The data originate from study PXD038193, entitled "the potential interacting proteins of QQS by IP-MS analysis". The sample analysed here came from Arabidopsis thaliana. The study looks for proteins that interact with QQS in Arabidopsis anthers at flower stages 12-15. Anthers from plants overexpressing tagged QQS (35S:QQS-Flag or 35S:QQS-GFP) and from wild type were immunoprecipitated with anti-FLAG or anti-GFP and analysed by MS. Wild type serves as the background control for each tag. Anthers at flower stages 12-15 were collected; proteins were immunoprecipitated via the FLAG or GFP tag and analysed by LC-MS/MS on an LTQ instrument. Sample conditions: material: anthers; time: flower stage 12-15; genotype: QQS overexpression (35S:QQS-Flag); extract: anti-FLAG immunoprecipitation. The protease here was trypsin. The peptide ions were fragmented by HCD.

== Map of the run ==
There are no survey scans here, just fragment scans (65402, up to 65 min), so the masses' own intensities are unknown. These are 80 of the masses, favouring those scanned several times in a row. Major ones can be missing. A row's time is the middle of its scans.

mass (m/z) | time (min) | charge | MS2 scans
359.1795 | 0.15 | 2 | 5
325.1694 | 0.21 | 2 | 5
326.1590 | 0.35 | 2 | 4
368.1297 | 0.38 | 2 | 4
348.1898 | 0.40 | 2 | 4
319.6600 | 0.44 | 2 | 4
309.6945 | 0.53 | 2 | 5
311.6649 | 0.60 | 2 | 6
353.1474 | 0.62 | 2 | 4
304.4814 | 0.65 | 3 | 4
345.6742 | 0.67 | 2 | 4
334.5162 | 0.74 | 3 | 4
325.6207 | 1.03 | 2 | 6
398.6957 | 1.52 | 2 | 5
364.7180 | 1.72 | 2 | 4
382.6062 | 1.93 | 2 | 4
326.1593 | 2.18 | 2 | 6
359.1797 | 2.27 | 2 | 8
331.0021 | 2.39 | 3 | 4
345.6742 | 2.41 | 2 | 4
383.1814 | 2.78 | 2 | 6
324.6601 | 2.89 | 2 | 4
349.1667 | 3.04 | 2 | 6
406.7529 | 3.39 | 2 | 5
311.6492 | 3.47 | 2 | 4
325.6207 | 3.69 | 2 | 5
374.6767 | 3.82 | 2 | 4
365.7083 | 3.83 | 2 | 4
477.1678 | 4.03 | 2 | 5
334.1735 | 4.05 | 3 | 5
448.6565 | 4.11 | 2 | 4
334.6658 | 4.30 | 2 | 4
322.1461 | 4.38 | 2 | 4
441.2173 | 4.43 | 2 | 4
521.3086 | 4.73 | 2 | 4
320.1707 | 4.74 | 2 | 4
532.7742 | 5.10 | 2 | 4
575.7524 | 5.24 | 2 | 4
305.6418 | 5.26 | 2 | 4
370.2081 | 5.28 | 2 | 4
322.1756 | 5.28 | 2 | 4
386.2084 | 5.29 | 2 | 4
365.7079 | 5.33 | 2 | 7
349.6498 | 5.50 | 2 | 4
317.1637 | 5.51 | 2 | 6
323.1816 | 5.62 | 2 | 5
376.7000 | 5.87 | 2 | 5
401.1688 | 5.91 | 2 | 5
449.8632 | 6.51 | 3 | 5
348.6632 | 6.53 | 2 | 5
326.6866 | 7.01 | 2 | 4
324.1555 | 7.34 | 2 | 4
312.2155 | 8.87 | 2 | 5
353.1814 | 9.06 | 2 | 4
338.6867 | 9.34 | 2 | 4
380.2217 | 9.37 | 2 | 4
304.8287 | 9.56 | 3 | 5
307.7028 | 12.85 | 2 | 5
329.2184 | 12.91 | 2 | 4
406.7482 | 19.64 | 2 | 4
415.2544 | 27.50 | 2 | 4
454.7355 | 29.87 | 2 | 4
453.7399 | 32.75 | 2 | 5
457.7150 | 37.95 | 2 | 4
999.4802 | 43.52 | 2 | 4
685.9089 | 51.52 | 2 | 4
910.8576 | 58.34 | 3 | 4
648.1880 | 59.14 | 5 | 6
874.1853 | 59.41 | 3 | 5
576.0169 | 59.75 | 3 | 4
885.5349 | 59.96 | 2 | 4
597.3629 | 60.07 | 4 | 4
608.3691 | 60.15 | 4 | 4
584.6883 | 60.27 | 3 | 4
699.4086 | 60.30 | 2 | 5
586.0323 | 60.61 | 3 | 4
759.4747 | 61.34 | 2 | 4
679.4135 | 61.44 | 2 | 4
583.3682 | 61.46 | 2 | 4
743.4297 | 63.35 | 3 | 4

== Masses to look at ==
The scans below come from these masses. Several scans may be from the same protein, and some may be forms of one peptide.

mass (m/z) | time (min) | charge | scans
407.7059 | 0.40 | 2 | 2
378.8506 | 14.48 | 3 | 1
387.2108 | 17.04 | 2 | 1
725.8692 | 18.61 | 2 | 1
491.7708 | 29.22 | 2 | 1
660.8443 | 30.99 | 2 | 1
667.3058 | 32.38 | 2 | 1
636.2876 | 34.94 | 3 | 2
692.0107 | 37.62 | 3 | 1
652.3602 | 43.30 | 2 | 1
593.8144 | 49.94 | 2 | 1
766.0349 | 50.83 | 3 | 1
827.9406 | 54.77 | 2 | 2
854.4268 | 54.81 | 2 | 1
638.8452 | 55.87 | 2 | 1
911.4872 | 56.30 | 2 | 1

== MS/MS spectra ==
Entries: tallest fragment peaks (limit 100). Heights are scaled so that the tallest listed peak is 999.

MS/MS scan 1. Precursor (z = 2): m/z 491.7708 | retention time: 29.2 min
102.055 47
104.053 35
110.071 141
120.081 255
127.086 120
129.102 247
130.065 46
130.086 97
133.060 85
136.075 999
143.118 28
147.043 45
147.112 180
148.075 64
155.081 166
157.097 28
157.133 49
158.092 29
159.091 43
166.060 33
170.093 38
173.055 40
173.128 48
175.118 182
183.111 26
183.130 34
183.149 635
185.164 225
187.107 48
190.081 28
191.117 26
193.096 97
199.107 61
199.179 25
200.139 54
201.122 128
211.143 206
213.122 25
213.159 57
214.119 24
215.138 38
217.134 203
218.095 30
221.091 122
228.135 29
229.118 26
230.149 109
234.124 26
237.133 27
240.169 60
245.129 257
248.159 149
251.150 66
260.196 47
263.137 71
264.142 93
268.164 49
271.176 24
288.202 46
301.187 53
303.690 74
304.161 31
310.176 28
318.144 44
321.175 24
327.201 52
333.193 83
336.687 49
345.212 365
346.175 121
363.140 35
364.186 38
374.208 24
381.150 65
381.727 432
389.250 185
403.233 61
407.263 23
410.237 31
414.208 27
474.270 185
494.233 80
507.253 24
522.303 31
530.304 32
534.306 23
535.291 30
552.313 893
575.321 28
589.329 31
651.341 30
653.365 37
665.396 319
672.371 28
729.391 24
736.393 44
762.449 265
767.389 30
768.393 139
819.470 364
Call: YGPIYTLR (confident, 99%)
From: CYP77A6 (AXX17_At3g10390, A0A384LHU4)
Peak labels:
  175.12 y1 +R
  288.20 y2 +L
  389.25 y3 +T
  552.31 y4 +Y
  665.40 y5 +I
  762.45 y6 +P
  381.73 y6^2+
  819.47 y7 +G
  410.24 y7^2+
  221.09 b2 +YG
  318.14 b3 +P
  158.09 y1-NH3
  271.18 y2-NH3
  534.31 y4-H2O
  535.29 y4-NH3
  193.10 a2
  268.16 internal-GPI
  374.21 internal-PIY
  136.08 imm(Y)

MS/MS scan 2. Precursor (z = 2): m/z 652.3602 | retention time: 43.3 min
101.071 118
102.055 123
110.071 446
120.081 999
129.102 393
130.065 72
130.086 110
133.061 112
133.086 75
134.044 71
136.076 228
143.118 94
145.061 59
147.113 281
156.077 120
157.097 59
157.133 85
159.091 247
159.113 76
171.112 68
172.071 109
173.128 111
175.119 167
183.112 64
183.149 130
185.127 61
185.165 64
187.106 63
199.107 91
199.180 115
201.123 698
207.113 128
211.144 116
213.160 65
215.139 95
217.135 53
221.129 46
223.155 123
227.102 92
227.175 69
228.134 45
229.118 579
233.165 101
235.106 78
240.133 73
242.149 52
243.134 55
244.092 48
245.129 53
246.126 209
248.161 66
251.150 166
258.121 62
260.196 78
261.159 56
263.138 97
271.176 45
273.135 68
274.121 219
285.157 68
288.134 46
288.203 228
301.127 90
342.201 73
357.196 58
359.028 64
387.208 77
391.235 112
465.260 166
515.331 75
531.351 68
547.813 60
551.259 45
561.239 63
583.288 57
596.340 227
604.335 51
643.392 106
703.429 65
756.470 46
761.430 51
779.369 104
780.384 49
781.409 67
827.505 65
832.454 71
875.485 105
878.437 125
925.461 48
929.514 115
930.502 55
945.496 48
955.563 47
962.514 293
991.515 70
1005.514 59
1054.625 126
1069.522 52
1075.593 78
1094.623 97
Call: DLLSNTETGLLK (confident, 99%)
From: Probable protein phosphatase 2C 5 (At1g09160, O80492)
Peak labels:
  147.11 y1 +K
  260.20 y2 +L
  531.35 y5 +TGL
  761.43 y7 +TE
  875.49 y8 +N
  962.51 y9 +S
  1075.59 y10 +L
  229.12 b2 +DL
  342.20 b3 +L
  129.10 y1-H2O
  130.09 y1-NH3
  945.50 y9-NH3
  201.12 a2
  102.06 imm(E)

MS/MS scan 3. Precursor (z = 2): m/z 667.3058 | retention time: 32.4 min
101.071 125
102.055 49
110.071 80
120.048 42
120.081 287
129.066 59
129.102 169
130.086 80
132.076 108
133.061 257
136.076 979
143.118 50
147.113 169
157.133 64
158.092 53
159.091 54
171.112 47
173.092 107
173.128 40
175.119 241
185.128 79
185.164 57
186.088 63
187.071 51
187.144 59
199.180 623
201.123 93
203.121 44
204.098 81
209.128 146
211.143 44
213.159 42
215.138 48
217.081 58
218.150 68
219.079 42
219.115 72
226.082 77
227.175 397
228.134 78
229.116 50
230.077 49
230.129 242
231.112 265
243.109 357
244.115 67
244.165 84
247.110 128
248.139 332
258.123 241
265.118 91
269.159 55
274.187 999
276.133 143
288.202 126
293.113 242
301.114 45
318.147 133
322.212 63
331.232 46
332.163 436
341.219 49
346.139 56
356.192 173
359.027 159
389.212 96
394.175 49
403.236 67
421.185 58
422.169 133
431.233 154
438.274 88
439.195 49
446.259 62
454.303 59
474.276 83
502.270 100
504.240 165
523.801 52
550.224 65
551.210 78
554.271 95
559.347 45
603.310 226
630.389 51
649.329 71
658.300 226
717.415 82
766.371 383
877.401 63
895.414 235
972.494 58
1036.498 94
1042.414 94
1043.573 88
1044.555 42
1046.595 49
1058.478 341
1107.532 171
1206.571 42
Call: QFYEYVDDVR (confident, 99%)
From: CYP77A6 (AXX17_At3g10390, A0A384LHU4)
Peak labels:
  175.12 y1 +R
  274.19 y2 +V
  389.21 y3 +D
  504.24 y4 +D
  603.31 y5 +V
  766.37 y6 +Y
  895.41 y7 +E
  1058.48 y8 +Y
  276.13 b2 +QF
  439.20 b3 +Y
  158.09 y1-NH3
  877.40 y7-H2O
  258.12 b2-H2O
  421.19 b3-H2O
  422.17 b3-NH3
  550.22 b4-H2O
  551.21 b4-NH3
  1042.41 b8-H2O
  101.07 a1
  248.14 a2
  658.30 precursor-H2O^2+
  265.12 internal-YE-CO
  293.11 internal-YE
  102.06 imm(E)
  120.08 imm(F)
  136.08 imm(Y)
Apparently also in the isolation window: ILAGDM[Oxidation]SALDLAK/2 at m/z 667.36, with y1 147.11, y2 218.15, b2 227.18, y3 331.23, y4 446.26, y5 559.35, y7 717.42, y10 1036.50, y11 1107.53

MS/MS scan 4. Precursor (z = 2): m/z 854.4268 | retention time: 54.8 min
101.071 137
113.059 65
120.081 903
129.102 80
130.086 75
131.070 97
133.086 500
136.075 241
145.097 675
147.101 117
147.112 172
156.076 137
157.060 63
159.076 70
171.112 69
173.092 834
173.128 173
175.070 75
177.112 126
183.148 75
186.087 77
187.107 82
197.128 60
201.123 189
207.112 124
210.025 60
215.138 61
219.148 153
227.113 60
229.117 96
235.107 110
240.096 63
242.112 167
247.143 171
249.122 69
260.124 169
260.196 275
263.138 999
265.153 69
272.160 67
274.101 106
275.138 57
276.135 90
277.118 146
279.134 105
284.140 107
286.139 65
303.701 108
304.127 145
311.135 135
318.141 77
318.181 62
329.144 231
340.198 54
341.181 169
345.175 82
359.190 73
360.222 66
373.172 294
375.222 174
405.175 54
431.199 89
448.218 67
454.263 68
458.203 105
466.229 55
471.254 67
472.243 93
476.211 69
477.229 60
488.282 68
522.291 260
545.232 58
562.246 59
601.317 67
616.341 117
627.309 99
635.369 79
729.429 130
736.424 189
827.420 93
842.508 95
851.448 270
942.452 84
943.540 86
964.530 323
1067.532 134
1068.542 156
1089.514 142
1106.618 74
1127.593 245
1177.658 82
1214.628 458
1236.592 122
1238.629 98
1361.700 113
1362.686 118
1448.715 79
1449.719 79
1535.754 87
Call: TASSFSYLDTLFDLK (confident, 99%)
From: CYP77A6 (AXX17_At3g10390, A0A384LHU4)
Peak labels:
  147.11 y1 +K
  260.20 y2 +L
  375.22 y3 +D
  522.29 y4 +F
  635.37 y5 +L
  736.42 y6 +T
  851.45 y7 +D
  964.53 y8 +L
  1127.59 y9 +Y
  1214.63 y10 +S
  1361.70 y11 +F
  1448.72 y12 +S
  1535.75 y13 +S
  173.09 b2 +TA
  260.12 b3 +S
  129.10 y1-H2O
  130.09 y1-NH3
  242.11 b3-H2O
  329.14 b4-H2O
  476.21 b5-H2O
  145.10 a2
  157.06 internal-SS-H2O
  159.08 internal-AS
  175.07 internal-SS
  197.13 internal-TL-H2O
  201.12 internal-LD-CO
  207.11 internal-SF-CO
  215.14 internal-TL
  229.12 internal-LD
  235.11 internal-SF
  477.23 internal-DTLF
  120.08 imm(F)
  136.08 imm(Y)
  1449.72 y12 isotope

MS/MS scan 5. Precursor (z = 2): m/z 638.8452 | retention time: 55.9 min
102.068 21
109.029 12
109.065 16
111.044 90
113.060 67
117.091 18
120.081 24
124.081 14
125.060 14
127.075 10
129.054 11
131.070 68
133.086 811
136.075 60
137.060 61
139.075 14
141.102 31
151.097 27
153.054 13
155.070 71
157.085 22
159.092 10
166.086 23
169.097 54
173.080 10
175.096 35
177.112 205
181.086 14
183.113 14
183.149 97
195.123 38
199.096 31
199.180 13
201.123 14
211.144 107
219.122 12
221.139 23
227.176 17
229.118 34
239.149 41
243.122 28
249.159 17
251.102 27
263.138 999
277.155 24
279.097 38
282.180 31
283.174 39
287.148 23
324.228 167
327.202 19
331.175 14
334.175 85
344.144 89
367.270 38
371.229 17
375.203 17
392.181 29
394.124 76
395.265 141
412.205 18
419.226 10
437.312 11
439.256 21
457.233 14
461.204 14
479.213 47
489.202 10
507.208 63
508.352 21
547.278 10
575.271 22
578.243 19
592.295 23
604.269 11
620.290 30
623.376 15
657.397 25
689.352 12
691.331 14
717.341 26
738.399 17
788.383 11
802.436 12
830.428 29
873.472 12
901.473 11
Call: LDDYLPILAPF (likely, 80%); alternatively IDDYLPILAPF (unlikely, 15%)
The I/L forms fit the peaks equally well.
From: CYP77A6 (AXX17_At3g10390, A0A384LHU4)
Peak labels (best match):
  166.09 y1 +F
  263.14 y2 +P
  334.18 y3 +A
  657.40 y6 +PIL
  229.12 b2 +LD
  344.14 b3 +D
  507.21 b4 +Y
  620.29 b5 +L
  717.34 b6 +P
  830.43 b7 +I
  489.20 b4-H2O
  201.12 a2
  479.21 a4
  592.30 a5
  689.35 a6
  802.44 a7
  282.18 internal-LAP
  324.23 internal-LPI
  392.18 internal-DYL
  394.12 internal-DDY
  395.27 internal-PILA
  437.31 internal-LPIL
  120.08 imm(F)
  136.08 imm(Y)

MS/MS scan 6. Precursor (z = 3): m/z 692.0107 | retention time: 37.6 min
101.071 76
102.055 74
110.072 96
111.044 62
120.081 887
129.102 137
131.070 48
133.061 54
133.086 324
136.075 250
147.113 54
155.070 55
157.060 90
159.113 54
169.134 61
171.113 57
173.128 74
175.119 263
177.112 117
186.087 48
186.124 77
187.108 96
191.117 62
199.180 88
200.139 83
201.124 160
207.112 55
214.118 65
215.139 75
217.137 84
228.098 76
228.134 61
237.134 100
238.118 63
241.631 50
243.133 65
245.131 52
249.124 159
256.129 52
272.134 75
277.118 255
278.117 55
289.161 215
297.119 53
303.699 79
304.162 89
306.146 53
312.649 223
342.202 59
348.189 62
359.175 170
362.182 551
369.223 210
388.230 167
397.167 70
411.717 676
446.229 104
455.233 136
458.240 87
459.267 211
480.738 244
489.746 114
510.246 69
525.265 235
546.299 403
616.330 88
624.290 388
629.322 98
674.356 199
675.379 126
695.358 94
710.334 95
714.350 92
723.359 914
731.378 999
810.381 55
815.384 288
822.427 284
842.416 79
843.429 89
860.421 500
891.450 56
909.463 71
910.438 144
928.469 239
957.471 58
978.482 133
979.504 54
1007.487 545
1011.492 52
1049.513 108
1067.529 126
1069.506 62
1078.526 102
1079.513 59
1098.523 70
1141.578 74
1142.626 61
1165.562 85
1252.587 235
Call: HVC[Carbamidomethyl]INVVSSAFEGQSAVNR (confident, 99%)
From: Protein BOLA4, chloroplastic/mitochondrial (BOLA4, Q9LF68)
Peak labels:
  175.12 y1 +R
  289.16 y2 +N
  388.23 y3 +V
  459.27 y4 +A
  546.30 y5 +S
  674.36 y6 +Q
  731.38 y7 +G
  860.42 y8 +E
  1007.49 y9 +F
  1078.53 y10 +A
  1165.56 y11 +S
  1252.59 y12 +S
  237.13 b2 +HV
  397.17 b3 +C[Carbamidomethyl]
  510.25 b4 +I
  624.29 b5 +N
  312.65 b5^2+
  723.36 b6 +V
  362.18 b6^2+
  822.43 b7 +V
  411.72 b7^2+
  909.46 b8 +S
  455.23 b8^2+
  1067.53 b10 +SA
  272.13 y2-NH3
  714.35 y7-NH3
  842.42 y8-H2O
  910.44 y17-H2O^2+
  891.45 b8-H2O
  446.23 b8-H2O^2+
  978.48 b9-H2O
  489.75 b9-H2O^2+
  1049.51 b10-H2O
  525.27 b10-H2O^2+
  159.11 internal-VS-CO
  171.11 internal-AV
  186.09 internal-GQ
  186.12 internal-NV-CO
  187.11 internal-VS
  200.14 internal-IN-CO
  214.12 internal-NV
  228.13 internal-IN
  249.12 internal-FE-CO
  277.12 internal-FE
  306.15 internal-SAF
  101.07 imm(Q)
  102.06 imm(E)
  110.07 imm(H)
  120.08 imm(F)

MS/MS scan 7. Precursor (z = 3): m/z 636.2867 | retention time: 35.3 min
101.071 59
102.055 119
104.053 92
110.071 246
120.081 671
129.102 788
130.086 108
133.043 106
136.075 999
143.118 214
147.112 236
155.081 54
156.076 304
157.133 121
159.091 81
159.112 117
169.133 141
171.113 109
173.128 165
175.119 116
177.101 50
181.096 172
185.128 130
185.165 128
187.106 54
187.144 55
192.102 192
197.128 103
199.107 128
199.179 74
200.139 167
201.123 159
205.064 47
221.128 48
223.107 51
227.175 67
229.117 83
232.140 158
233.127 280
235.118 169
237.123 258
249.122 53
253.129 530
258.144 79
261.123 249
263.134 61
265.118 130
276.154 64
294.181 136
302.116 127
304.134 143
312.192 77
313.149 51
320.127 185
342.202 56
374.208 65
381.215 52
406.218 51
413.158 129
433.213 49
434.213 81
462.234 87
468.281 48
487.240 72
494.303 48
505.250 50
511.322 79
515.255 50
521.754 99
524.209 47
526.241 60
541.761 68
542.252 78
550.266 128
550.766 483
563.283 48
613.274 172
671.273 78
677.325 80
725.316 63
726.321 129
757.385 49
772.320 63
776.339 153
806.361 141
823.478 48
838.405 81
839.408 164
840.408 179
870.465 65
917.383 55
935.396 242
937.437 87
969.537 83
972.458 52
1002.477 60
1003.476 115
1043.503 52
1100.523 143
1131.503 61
Call: YTFEGHEAPVYSIC[Carbamidomethyl]PH (confident, 99%)
From: Topless-related protein 1 (TPR1, Q0WV90)
Peak labels:
  156.08 y1 +H
  253.13 y2 +P
  413.16 y3 +C[Carbamidomethyl]
  526.24 y4 +I
  613.27 y5 +S
  776.34 y6 +Y
  972.46 y8 +PV
  1043.50 y9 +A
  265.12 b2 +YT
  935.40 b8
  1131.50 b10 +PV
  235.12 y2-H2O
  917.38 b8-H2O
  237.12 a2
  102.06 imm(E)
  110.07 imm(H)
  120.08 imm(F)
  133.04 imm(C(cam))
  136.08 imm(Y)

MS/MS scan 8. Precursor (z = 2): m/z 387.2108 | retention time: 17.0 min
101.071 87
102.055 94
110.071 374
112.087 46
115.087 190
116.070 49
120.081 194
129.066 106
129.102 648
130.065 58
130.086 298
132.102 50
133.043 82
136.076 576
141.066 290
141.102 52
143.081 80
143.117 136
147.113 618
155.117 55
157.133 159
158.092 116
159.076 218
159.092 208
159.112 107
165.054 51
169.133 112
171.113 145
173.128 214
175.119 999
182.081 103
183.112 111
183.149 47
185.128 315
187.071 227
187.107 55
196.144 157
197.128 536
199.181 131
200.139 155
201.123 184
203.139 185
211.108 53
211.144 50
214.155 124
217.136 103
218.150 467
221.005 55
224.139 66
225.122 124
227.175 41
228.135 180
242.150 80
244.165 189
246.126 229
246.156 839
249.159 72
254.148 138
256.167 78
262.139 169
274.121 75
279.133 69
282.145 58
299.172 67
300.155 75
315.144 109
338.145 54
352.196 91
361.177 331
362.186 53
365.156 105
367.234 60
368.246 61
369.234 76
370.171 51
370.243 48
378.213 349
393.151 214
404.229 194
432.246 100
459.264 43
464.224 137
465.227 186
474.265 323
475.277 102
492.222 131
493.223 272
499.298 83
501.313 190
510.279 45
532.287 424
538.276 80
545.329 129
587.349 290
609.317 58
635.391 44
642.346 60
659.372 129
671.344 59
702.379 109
Call: ADILDAR (likely, 65%); alternatively ADLLDAR (unlikely, 35%)
The I/L forms fit the peaks equally well.
From: hypothetical protein (AT9943_LOCUS11357, A0A7G2EQV0) (or a close relative)
Peak labels (best match):
  175.12 y1 +R
  246.16 y2 +A
  361.18 y3 +D
  474.27 y4 +L
  587.35 y5 +I
  702.38 y6 +D
  187.07 b2 +AD
  300.16 b3 +I
  158.09 y1-NH3
  282.15 b3-H2O
  159.08 a2
  112.09 imm(R-NH3)

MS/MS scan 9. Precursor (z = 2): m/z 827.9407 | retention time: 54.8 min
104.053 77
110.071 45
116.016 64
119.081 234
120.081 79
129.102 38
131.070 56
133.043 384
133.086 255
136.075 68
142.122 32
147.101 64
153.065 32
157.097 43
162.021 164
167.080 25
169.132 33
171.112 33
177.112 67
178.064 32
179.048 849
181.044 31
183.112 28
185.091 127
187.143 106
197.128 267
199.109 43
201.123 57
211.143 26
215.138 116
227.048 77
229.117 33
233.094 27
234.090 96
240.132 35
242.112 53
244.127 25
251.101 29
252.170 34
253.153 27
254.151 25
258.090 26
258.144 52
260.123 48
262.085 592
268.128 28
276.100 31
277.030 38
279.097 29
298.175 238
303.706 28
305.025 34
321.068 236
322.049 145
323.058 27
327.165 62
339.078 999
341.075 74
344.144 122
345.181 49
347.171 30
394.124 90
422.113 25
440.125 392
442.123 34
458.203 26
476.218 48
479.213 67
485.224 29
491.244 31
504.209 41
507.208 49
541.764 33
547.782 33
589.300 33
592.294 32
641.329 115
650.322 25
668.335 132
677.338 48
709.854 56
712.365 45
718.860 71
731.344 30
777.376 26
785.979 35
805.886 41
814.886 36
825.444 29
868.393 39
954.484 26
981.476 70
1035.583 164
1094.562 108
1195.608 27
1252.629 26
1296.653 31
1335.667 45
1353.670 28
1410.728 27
Call: LDDYLPILAPFYSK (probable, 90%)
From: CYP77A6 (AXX17_At3g10390, A0A384LHU4)
Peak labels:
  641.33 y5
  712.37 y6 +A
  825.44 y7 +L
  1035.58 y9 +PI
  229.12 b2 +LD
  344.14 b3 +D
  507.21 b4 +Y
  129.10 y1-H2O
  201.12 a2
  479.21 a4
  120.08 imm(F)
  136.08 imm(Y)

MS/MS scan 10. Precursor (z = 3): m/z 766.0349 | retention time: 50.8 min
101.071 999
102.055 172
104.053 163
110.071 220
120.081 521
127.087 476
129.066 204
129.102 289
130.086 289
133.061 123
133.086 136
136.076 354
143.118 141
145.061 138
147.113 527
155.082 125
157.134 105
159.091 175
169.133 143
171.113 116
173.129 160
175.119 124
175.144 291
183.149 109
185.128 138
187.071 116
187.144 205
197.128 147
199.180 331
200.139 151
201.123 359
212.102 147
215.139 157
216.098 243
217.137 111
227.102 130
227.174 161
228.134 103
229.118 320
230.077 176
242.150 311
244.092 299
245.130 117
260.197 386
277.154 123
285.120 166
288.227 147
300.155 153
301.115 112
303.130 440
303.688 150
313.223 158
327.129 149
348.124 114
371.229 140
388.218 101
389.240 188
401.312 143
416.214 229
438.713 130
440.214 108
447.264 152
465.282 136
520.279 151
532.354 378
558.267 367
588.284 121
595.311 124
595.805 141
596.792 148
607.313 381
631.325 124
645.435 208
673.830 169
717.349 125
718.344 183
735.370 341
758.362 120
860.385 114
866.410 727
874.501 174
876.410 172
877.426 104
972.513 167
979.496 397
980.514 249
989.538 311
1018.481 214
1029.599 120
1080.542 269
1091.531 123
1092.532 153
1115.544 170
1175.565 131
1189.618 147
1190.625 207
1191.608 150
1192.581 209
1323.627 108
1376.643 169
Call: SSQINDAGSIDQTLMQSMELK (confident, 99%)
From: Protein BOLA4, chloroplastic/mitochondrial (BOLA4, Q9LF68)
Peak labels:
  147.11 y1 +K
  260.20 y2 +L
  389.24 y3 +E
  520.28 y4 +M
  607.31 y5 +S
  735.37 y6 +Q
  866.41 y7 +M
  979.50 y8 +L
  1080.54 y9 +T
  1323.63 y11 +DQ
  303.13 b3 +SSQ
  416.21 b4 +I
  129.10 y1-H2O
  130.09 y1-NH3
  371.23 y3-H2O
  718.34 y6-NH3
  285.12 b3-H2O
  388.22 a4
  216.10 internal-AGS
  244.09 internal-DAG
  301.12 internal-NDA
  348.12 internal-SME
  101.07 imm(Q)
  102.06 imm(E)
  104.05 imm(M)

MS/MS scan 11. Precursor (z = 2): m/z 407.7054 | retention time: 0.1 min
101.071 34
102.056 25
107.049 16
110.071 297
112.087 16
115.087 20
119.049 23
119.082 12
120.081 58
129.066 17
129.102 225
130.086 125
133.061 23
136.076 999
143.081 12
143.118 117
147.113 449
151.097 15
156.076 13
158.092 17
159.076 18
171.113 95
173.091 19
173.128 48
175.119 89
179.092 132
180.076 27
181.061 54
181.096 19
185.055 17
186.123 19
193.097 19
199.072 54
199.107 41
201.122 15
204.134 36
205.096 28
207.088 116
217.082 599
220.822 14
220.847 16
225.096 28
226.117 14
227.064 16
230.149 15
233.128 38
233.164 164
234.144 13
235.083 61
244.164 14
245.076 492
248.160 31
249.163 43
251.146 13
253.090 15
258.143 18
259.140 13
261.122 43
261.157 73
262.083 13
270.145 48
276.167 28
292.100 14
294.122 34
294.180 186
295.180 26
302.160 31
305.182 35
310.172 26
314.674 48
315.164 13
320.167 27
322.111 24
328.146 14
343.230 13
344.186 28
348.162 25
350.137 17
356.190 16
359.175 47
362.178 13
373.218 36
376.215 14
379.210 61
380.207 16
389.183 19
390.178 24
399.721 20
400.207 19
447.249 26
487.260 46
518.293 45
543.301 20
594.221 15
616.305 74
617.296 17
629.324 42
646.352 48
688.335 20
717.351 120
Call: PTENPTR (probable, 90%)
From: CYP77A6 (AXX17_At3g10390, A0A384LHU4)
Peak labels:
  175.12 y1 +R
  276.17 y2 +T
  373.22 y3 +P
  487.26 y4 +N
  616.31 y5 +E
  717.35 y6 +T
  359.18 y6^2+
  199.11 b2 +PT
  328.15 b3 +E
  158.09 y1-NH3
  259.14 y2-NH3
  356.19 y3-NH3
  181.10 b2-H2O
  171.11 a2
  102.06 imm(E)
  112.09 imm(R-NH3)

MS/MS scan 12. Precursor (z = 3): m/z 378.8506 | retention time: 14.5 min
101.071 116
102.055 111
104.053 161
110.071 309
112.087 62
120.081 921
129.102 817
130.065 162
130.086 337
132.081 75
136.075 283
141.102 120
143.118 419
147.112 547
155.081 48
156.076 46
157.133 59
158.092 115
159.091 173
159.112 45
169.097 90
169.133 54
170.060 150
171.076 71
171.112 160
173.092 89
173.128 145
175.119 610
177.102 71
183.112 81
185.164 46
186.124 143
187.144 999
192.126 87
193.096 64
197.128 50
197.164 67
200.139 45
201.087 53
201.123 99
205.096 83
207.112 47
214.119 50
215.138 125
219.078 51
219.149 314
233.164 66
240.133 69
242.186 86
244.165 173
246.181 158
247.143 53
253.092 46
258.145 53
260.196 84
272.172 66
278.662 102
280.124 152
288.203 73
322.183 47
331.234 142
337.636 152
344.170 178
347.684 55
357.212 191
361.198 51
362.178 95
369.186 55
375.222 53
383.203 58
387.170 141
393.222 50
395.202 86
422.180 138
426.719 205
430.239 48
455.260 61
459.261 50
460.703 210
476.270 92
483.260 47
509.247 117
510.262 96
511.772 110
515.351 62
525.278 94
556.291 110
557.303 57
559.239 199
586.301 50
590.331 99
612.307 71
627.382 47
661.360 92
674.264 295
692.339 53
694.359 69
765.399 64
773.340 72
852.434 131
Call: TLFVDHSC[Carbamidomethyl]R (confident, 99%)
From: Topless-related protein 1 (TPR1, Q0WV90)
Peak labels:
  175.12 y1 +R
  422.18 y3 +SC[Carbamidomethyl]
  559.24 y4 +H
  280.12 y4^2+
  674.26 y5 +D
  337.64 y5^2+
  773.34 y6 +V
  387.17 y6^2+
  460.70 y7^2+ +F
  215.14 b2 +TL
  158.09 y1-NH3
  197.13 b2-H2O
  187.14 a2
  110.07 imm(H)
  112.09 imm(R-NH3)
  120.08 imm(F)

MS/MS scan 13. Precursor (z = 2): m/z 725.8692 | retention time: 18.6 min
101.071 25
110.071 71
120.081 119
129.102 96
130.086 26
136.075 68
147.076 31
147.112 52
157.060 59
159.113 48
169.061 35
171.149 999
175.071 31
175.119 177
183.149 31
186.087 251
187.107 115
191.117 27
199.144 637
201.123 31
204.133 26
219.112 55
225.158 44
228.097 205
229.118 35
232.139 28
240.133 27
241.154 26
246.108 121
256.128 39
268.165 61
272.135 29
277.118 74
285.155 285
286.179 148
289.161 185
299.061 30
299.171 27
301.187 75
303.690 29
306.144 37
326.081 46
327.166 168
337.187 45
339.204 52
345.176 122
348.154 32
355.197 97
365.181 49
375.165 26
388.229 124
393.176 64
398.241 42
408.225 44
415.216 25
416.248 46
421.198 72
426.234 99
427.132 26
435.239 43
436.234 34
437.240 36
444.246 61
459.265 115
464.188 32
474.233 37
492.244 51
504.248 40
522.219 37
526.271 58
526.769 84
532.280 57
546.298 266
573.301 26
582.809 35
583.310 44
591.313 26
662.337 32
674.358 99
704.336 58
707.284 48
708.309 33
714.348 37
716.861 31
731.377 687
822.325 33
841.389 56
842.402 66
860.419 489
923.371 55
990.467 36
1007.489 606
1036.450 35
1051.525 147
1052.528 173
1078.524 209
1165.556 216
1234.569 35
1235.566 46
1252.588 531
Compared with scan 6, the neutral mass is about 623.29 Da lighter. Shared peaks include scan 6's y5, y6, y7, y8, y9, y10, y11 and y12. Moved by the same mass: scan 6's b7 to 199.14 (b2 here), b8 to 286.18 (b3 here), b10 to 444.25 (b5 here).
Call: VVSSAFEGQSAVNR (confident, 99%)
From: Protein BOLA4, chloroplastic/mitochondrial (BOLA4, Q9LF68)
Peak labels:
  175.12 y1 +R
  289.16 y2 +N
  388.23 y3 +V
  459.27 y4 +A
  546.30 y5 +S
  674.36 y6 +Q
  731.38 y7 +G
  860.42 y8 +E
  1007.49 y9 +F
  504.25 y9^2+
  1078.52 y10 +A
  1165.56 y11 +S
  1252.59 y12 +S
  199.14 b2 +VV
  286.18 b3 +S
  444.25 b5 +SA
  591.31 b6 +F
  272.14 y2-NH3
  714.35 y7-NH3
  842.40 y8-H2O
  990.47 y9-NH3
  1234.57 y12-H2O
  1235.57 y12-NH3
  268.17 b3-H2O
  355.20 b4-H2O
  426.23 b5-H2O
  573.30 b6-H2O
  171.15 a2
  416.25 a5
  716.86 precursor-H2O^2+
  147.08 internal-SS-CO
  157.06 internal-SS-H2O
  159.11 internal-VS-CO
  175.07 internal-SS
  186.09 internal-GQ
  187.11 internal-VS
  191.12 internal-AF-CO
  219.11 internal-AF
  228.10 internal-SSA-H2O
  246.11 internal-SSA
  277.12 internal-FE
  285.16 internal-AVN
  306.14 internal-SAF
  345.18 internal-VSSA
  348.15 internal-AFE
  393.18 internal-SSAF
  101.07 imm(Q)
  120.08 imm(F)

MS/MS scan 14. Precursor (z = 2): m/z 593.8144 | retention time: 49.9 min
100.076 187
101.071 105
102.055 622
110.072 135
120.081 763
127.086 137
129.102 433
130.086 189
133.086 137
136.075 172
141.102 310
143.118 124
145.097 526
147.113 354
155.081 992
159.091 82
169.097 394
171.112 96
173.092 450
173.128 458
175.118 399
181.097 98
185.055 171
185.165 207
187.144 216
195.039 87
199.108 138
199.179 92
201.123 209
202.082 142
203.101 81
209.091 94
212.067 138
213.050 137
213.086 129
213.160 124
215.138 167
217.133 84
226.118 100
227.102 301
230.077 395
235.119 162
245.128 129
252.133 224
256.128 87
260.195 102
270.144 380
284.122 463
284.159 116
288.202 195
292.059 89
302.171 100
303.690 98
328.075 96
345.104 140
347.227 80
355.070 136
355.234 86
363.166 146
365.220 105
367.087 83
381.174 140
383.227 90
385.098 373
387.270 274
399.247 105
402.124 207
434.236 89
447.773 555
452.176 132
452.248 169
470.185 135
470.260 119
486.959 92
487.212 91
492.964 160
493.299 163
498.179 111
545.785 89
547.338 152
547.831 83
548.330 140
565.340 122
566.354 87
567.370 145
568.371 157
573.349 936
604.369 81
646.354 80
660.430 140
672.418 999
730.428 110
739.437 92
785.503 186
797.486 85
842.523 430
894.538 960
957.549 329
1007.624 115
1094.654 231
Call: DNDGLVWVLR (confident, 99%)
From: CYP77A6 (AXX17_At3g10390, A0A384LHU4)
Peak labels:
  175.12 y1 +R
  288.20 y2 +L
  387.27 y3 +V
  573.35 y4 +W
  672.42 y5 +V
  785.50 y6 +L
  842.52 y7 +G
  957.55 y8 +D
  230.08 b2 +DN
  345.10 b3 +D
  402.12 b4 +G
  212.07 b2-H2O
  213.05 b2-NH3
  328.08 b3-NH3
  385.10 b4-NH3
  498.18 b5-NH3
  202.08 a2
  159.09 imm(W)
Apparently also in the isolation window: ATEPATLSIPHLVTSLK/3 at m/z 593.34, with y1 147.11, b2 173.09, y2 260.20, y3 347.23, y6 660.43, y7 797.49, y8 894.54, y9 1007.62, y10 1094.65

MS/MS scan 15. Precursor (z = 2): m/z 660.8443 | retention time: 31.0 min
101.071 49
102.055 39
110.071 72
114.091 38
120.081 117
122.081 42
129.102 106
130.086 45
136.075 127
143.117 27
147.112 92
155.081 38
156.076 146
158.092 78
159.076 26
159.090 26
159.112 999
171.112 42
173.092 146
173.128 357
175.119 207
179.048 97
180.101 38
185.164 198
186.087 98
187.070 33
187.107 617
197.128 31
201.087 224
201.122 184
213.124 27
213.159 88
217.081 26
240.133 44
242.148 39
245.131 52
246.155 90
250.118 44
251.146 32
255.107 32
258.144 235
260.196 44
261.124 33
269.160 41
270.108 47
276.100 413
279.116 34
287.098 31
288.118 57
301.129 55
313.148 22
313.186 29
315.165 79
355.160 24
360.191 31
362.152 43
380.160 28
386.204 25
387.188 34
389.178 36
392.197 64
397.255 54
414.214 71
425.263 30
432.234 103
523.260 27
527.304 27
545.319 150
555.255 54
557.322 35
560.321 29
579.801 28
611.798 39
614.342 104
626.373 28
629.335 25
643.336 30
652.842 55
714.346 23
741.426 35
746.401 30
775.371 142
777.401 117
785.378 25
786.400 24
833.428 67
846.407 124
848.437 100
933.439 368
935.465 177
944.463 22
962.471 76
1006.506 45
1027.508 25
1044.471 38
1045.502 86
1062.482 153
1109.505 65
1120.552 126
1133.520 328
Call: TVNASAYGPVWR (probable, 90%)
From: CYP77A6 (AXX17_At3g10390, A0A384LHU4)
Peak labels:
  175.12 y1 +R
  557.32 y4 +PVW
  614.34 y5 +G
  777.40 y6 +Y
  848.44 y7 +A
  935.47 y8 +S
  1006.51 y9 +A
  1120.55 y10 +N
  201.12 b2 +TV
  315.17 b3 +N
  386.20 b4 +A
  158.09 y1-NH3
  173.13 a2
  136.08 imm(Y)
  159.09 imm(W)

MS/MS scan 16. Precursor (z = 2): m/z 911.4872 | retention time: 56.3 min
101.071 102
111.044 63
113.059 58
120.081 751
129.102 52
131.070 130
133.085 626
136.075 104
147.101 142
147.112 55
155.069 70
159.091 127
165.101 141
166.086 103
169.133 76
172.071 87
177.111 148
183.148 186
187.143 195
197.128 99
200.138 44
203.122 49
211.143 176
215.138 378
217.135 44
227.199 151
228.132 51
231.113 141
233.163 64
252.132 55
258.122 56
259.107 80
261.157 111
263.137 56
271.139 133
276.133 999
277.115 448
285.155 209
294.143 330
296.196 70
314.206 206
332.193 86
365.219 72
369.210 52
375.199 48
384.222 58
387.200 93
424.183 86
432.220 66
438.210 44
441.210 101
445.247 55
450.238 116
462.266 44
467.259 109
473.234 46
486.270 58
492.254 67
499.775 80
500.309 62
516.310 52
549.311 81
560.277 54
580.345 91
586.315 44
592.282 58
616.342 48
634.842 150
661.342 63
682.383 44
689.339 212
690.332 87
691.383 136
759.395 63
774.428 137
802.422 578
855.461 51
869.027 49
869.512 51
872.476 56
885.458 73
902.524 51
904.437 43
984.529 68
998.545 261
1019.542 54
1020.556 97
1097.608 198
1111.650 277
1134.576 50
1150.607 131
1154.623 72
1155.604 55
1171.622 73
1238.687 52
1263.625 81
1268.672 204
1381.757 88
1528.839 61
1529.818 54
Call: LPPGPPGWPVVGNLFQF (confident, 98%)
From: CYP77A6 (AXX17_At3g10390, A0A384LHU4)
Peak labels:
  166.09 y1 +F
  294.14 y2 +Q
  441.21 y3 +F
  1020.56 y9
  211.14 b2 +LP
  365.22 b4 +PG
  462.27 b5 +P
  616.34 b7 +PG
  802.42 b8 +W
  998.55 b10 +PV
  1097.61 b11 +V
  1154.62 b12 +G
  1268.67 b13 +N
  1381.76 b14 +L
  1528.84 b15 +F
  276.13 y2-H2O
  277.12 y2-NH3
  424.18 y3-NH3
  183.15 a2
  774.43 a8
  252.13 internal-PPG
  271.14 internal-VGN
  285.16 internal-GNL
  296.20 internal-PVV
  375.20 internal-NLF
  384.22 internal-VGNL
  432.22 internal-GNLF
  438.21 internal-PPGW
  467.26 internal-PVVGN
  580.35 internal-PVVGNL
  592.28 internal-PGPPGW
  101.07 imm(Q)
  120.08 imm(F)
  159.09 imm(W)

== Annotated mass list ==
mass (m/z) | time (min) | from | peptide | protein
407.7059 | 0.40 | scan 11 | PTENPTR | CYP77A6 (A0A384LHU4)
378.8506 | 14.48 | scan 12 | TLFVDHSC[Carbamidomethyl]R | TPR1
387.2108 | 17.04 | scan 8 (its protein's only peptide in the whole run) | ADILDAR (I or L uncertain) | hypothetical protein (A0A7G2EQV0) (or a close relative) (rests on one peptide)
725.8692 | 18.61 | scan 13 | VVSSAFEGQSAVNR | BOLA4
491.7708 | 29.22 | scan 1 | YGPIYTLR | CYP77A6 (A0A384LHU4)
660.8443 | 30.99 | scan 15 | TVNASAYGPVWR | CYP77A6 (A0A384LHU4)
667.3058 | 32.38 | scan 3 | QFYEYVDDVR | CYP77A6 (A0A384LHU4)
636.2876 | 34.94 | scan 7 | YTFEGHEAPVYSIC[Carbamidomethyl]PH | TPR1
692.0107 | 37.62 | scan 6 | HVC[Carbamidomethyl]INVVSSAFEGQSAVNR | BOLA4
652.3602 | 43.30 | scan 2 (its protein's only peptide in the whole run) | DLLSNTETGLLK | At1g09160 (rests on one peptide)
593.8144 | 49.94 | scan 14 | DNDGLVWVLR | CYP77A6 (A0A384LHU4)
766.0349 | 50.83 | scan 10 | SSQINDAGSIDQTLMQSMELK | BOLA4
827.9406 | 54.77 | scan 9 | LDDYLPILAPFYSK | CYP77A6 (A0A384LHU4)
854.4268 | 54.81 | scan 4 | TASSFSYLDTLFDLK | CYP77A6 (A0A384LHU4)
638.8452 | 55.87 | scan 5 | LDDYLPILAPF (I or L uncertain) | CYP77A6 (A0A384LHU4)
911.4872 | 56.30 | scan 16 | LPPGPPGWPVVGNLFQF | CYP77A6 (A0A384LHU4)

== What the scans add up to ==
- Scans 1, 3, 4, 5, 9, 11, 14, 15 and 16: 9 peptides of CYP77A6 (AXX17_At3g10390, A0A384LHU4). These scans cover residues 43-59, 65-74, 77-84, 114-120, 129-140, 180-189, 231-244 and 279-293 of its 513 residues.
- Scans 6, 10 and 13: 3 peptides of Protein BOLA4, chloroplastic/mitochondrial (BOLA4, Q9LF68). These scans cover residues 88-108 and 129-147 of its 177 residues.
- Scans 7 and 12: 2 peptides of Topless-related protein 1 (TPR1, Q0WV90). These scans cover residues 197-205 and 500-515 of its 1120 residues.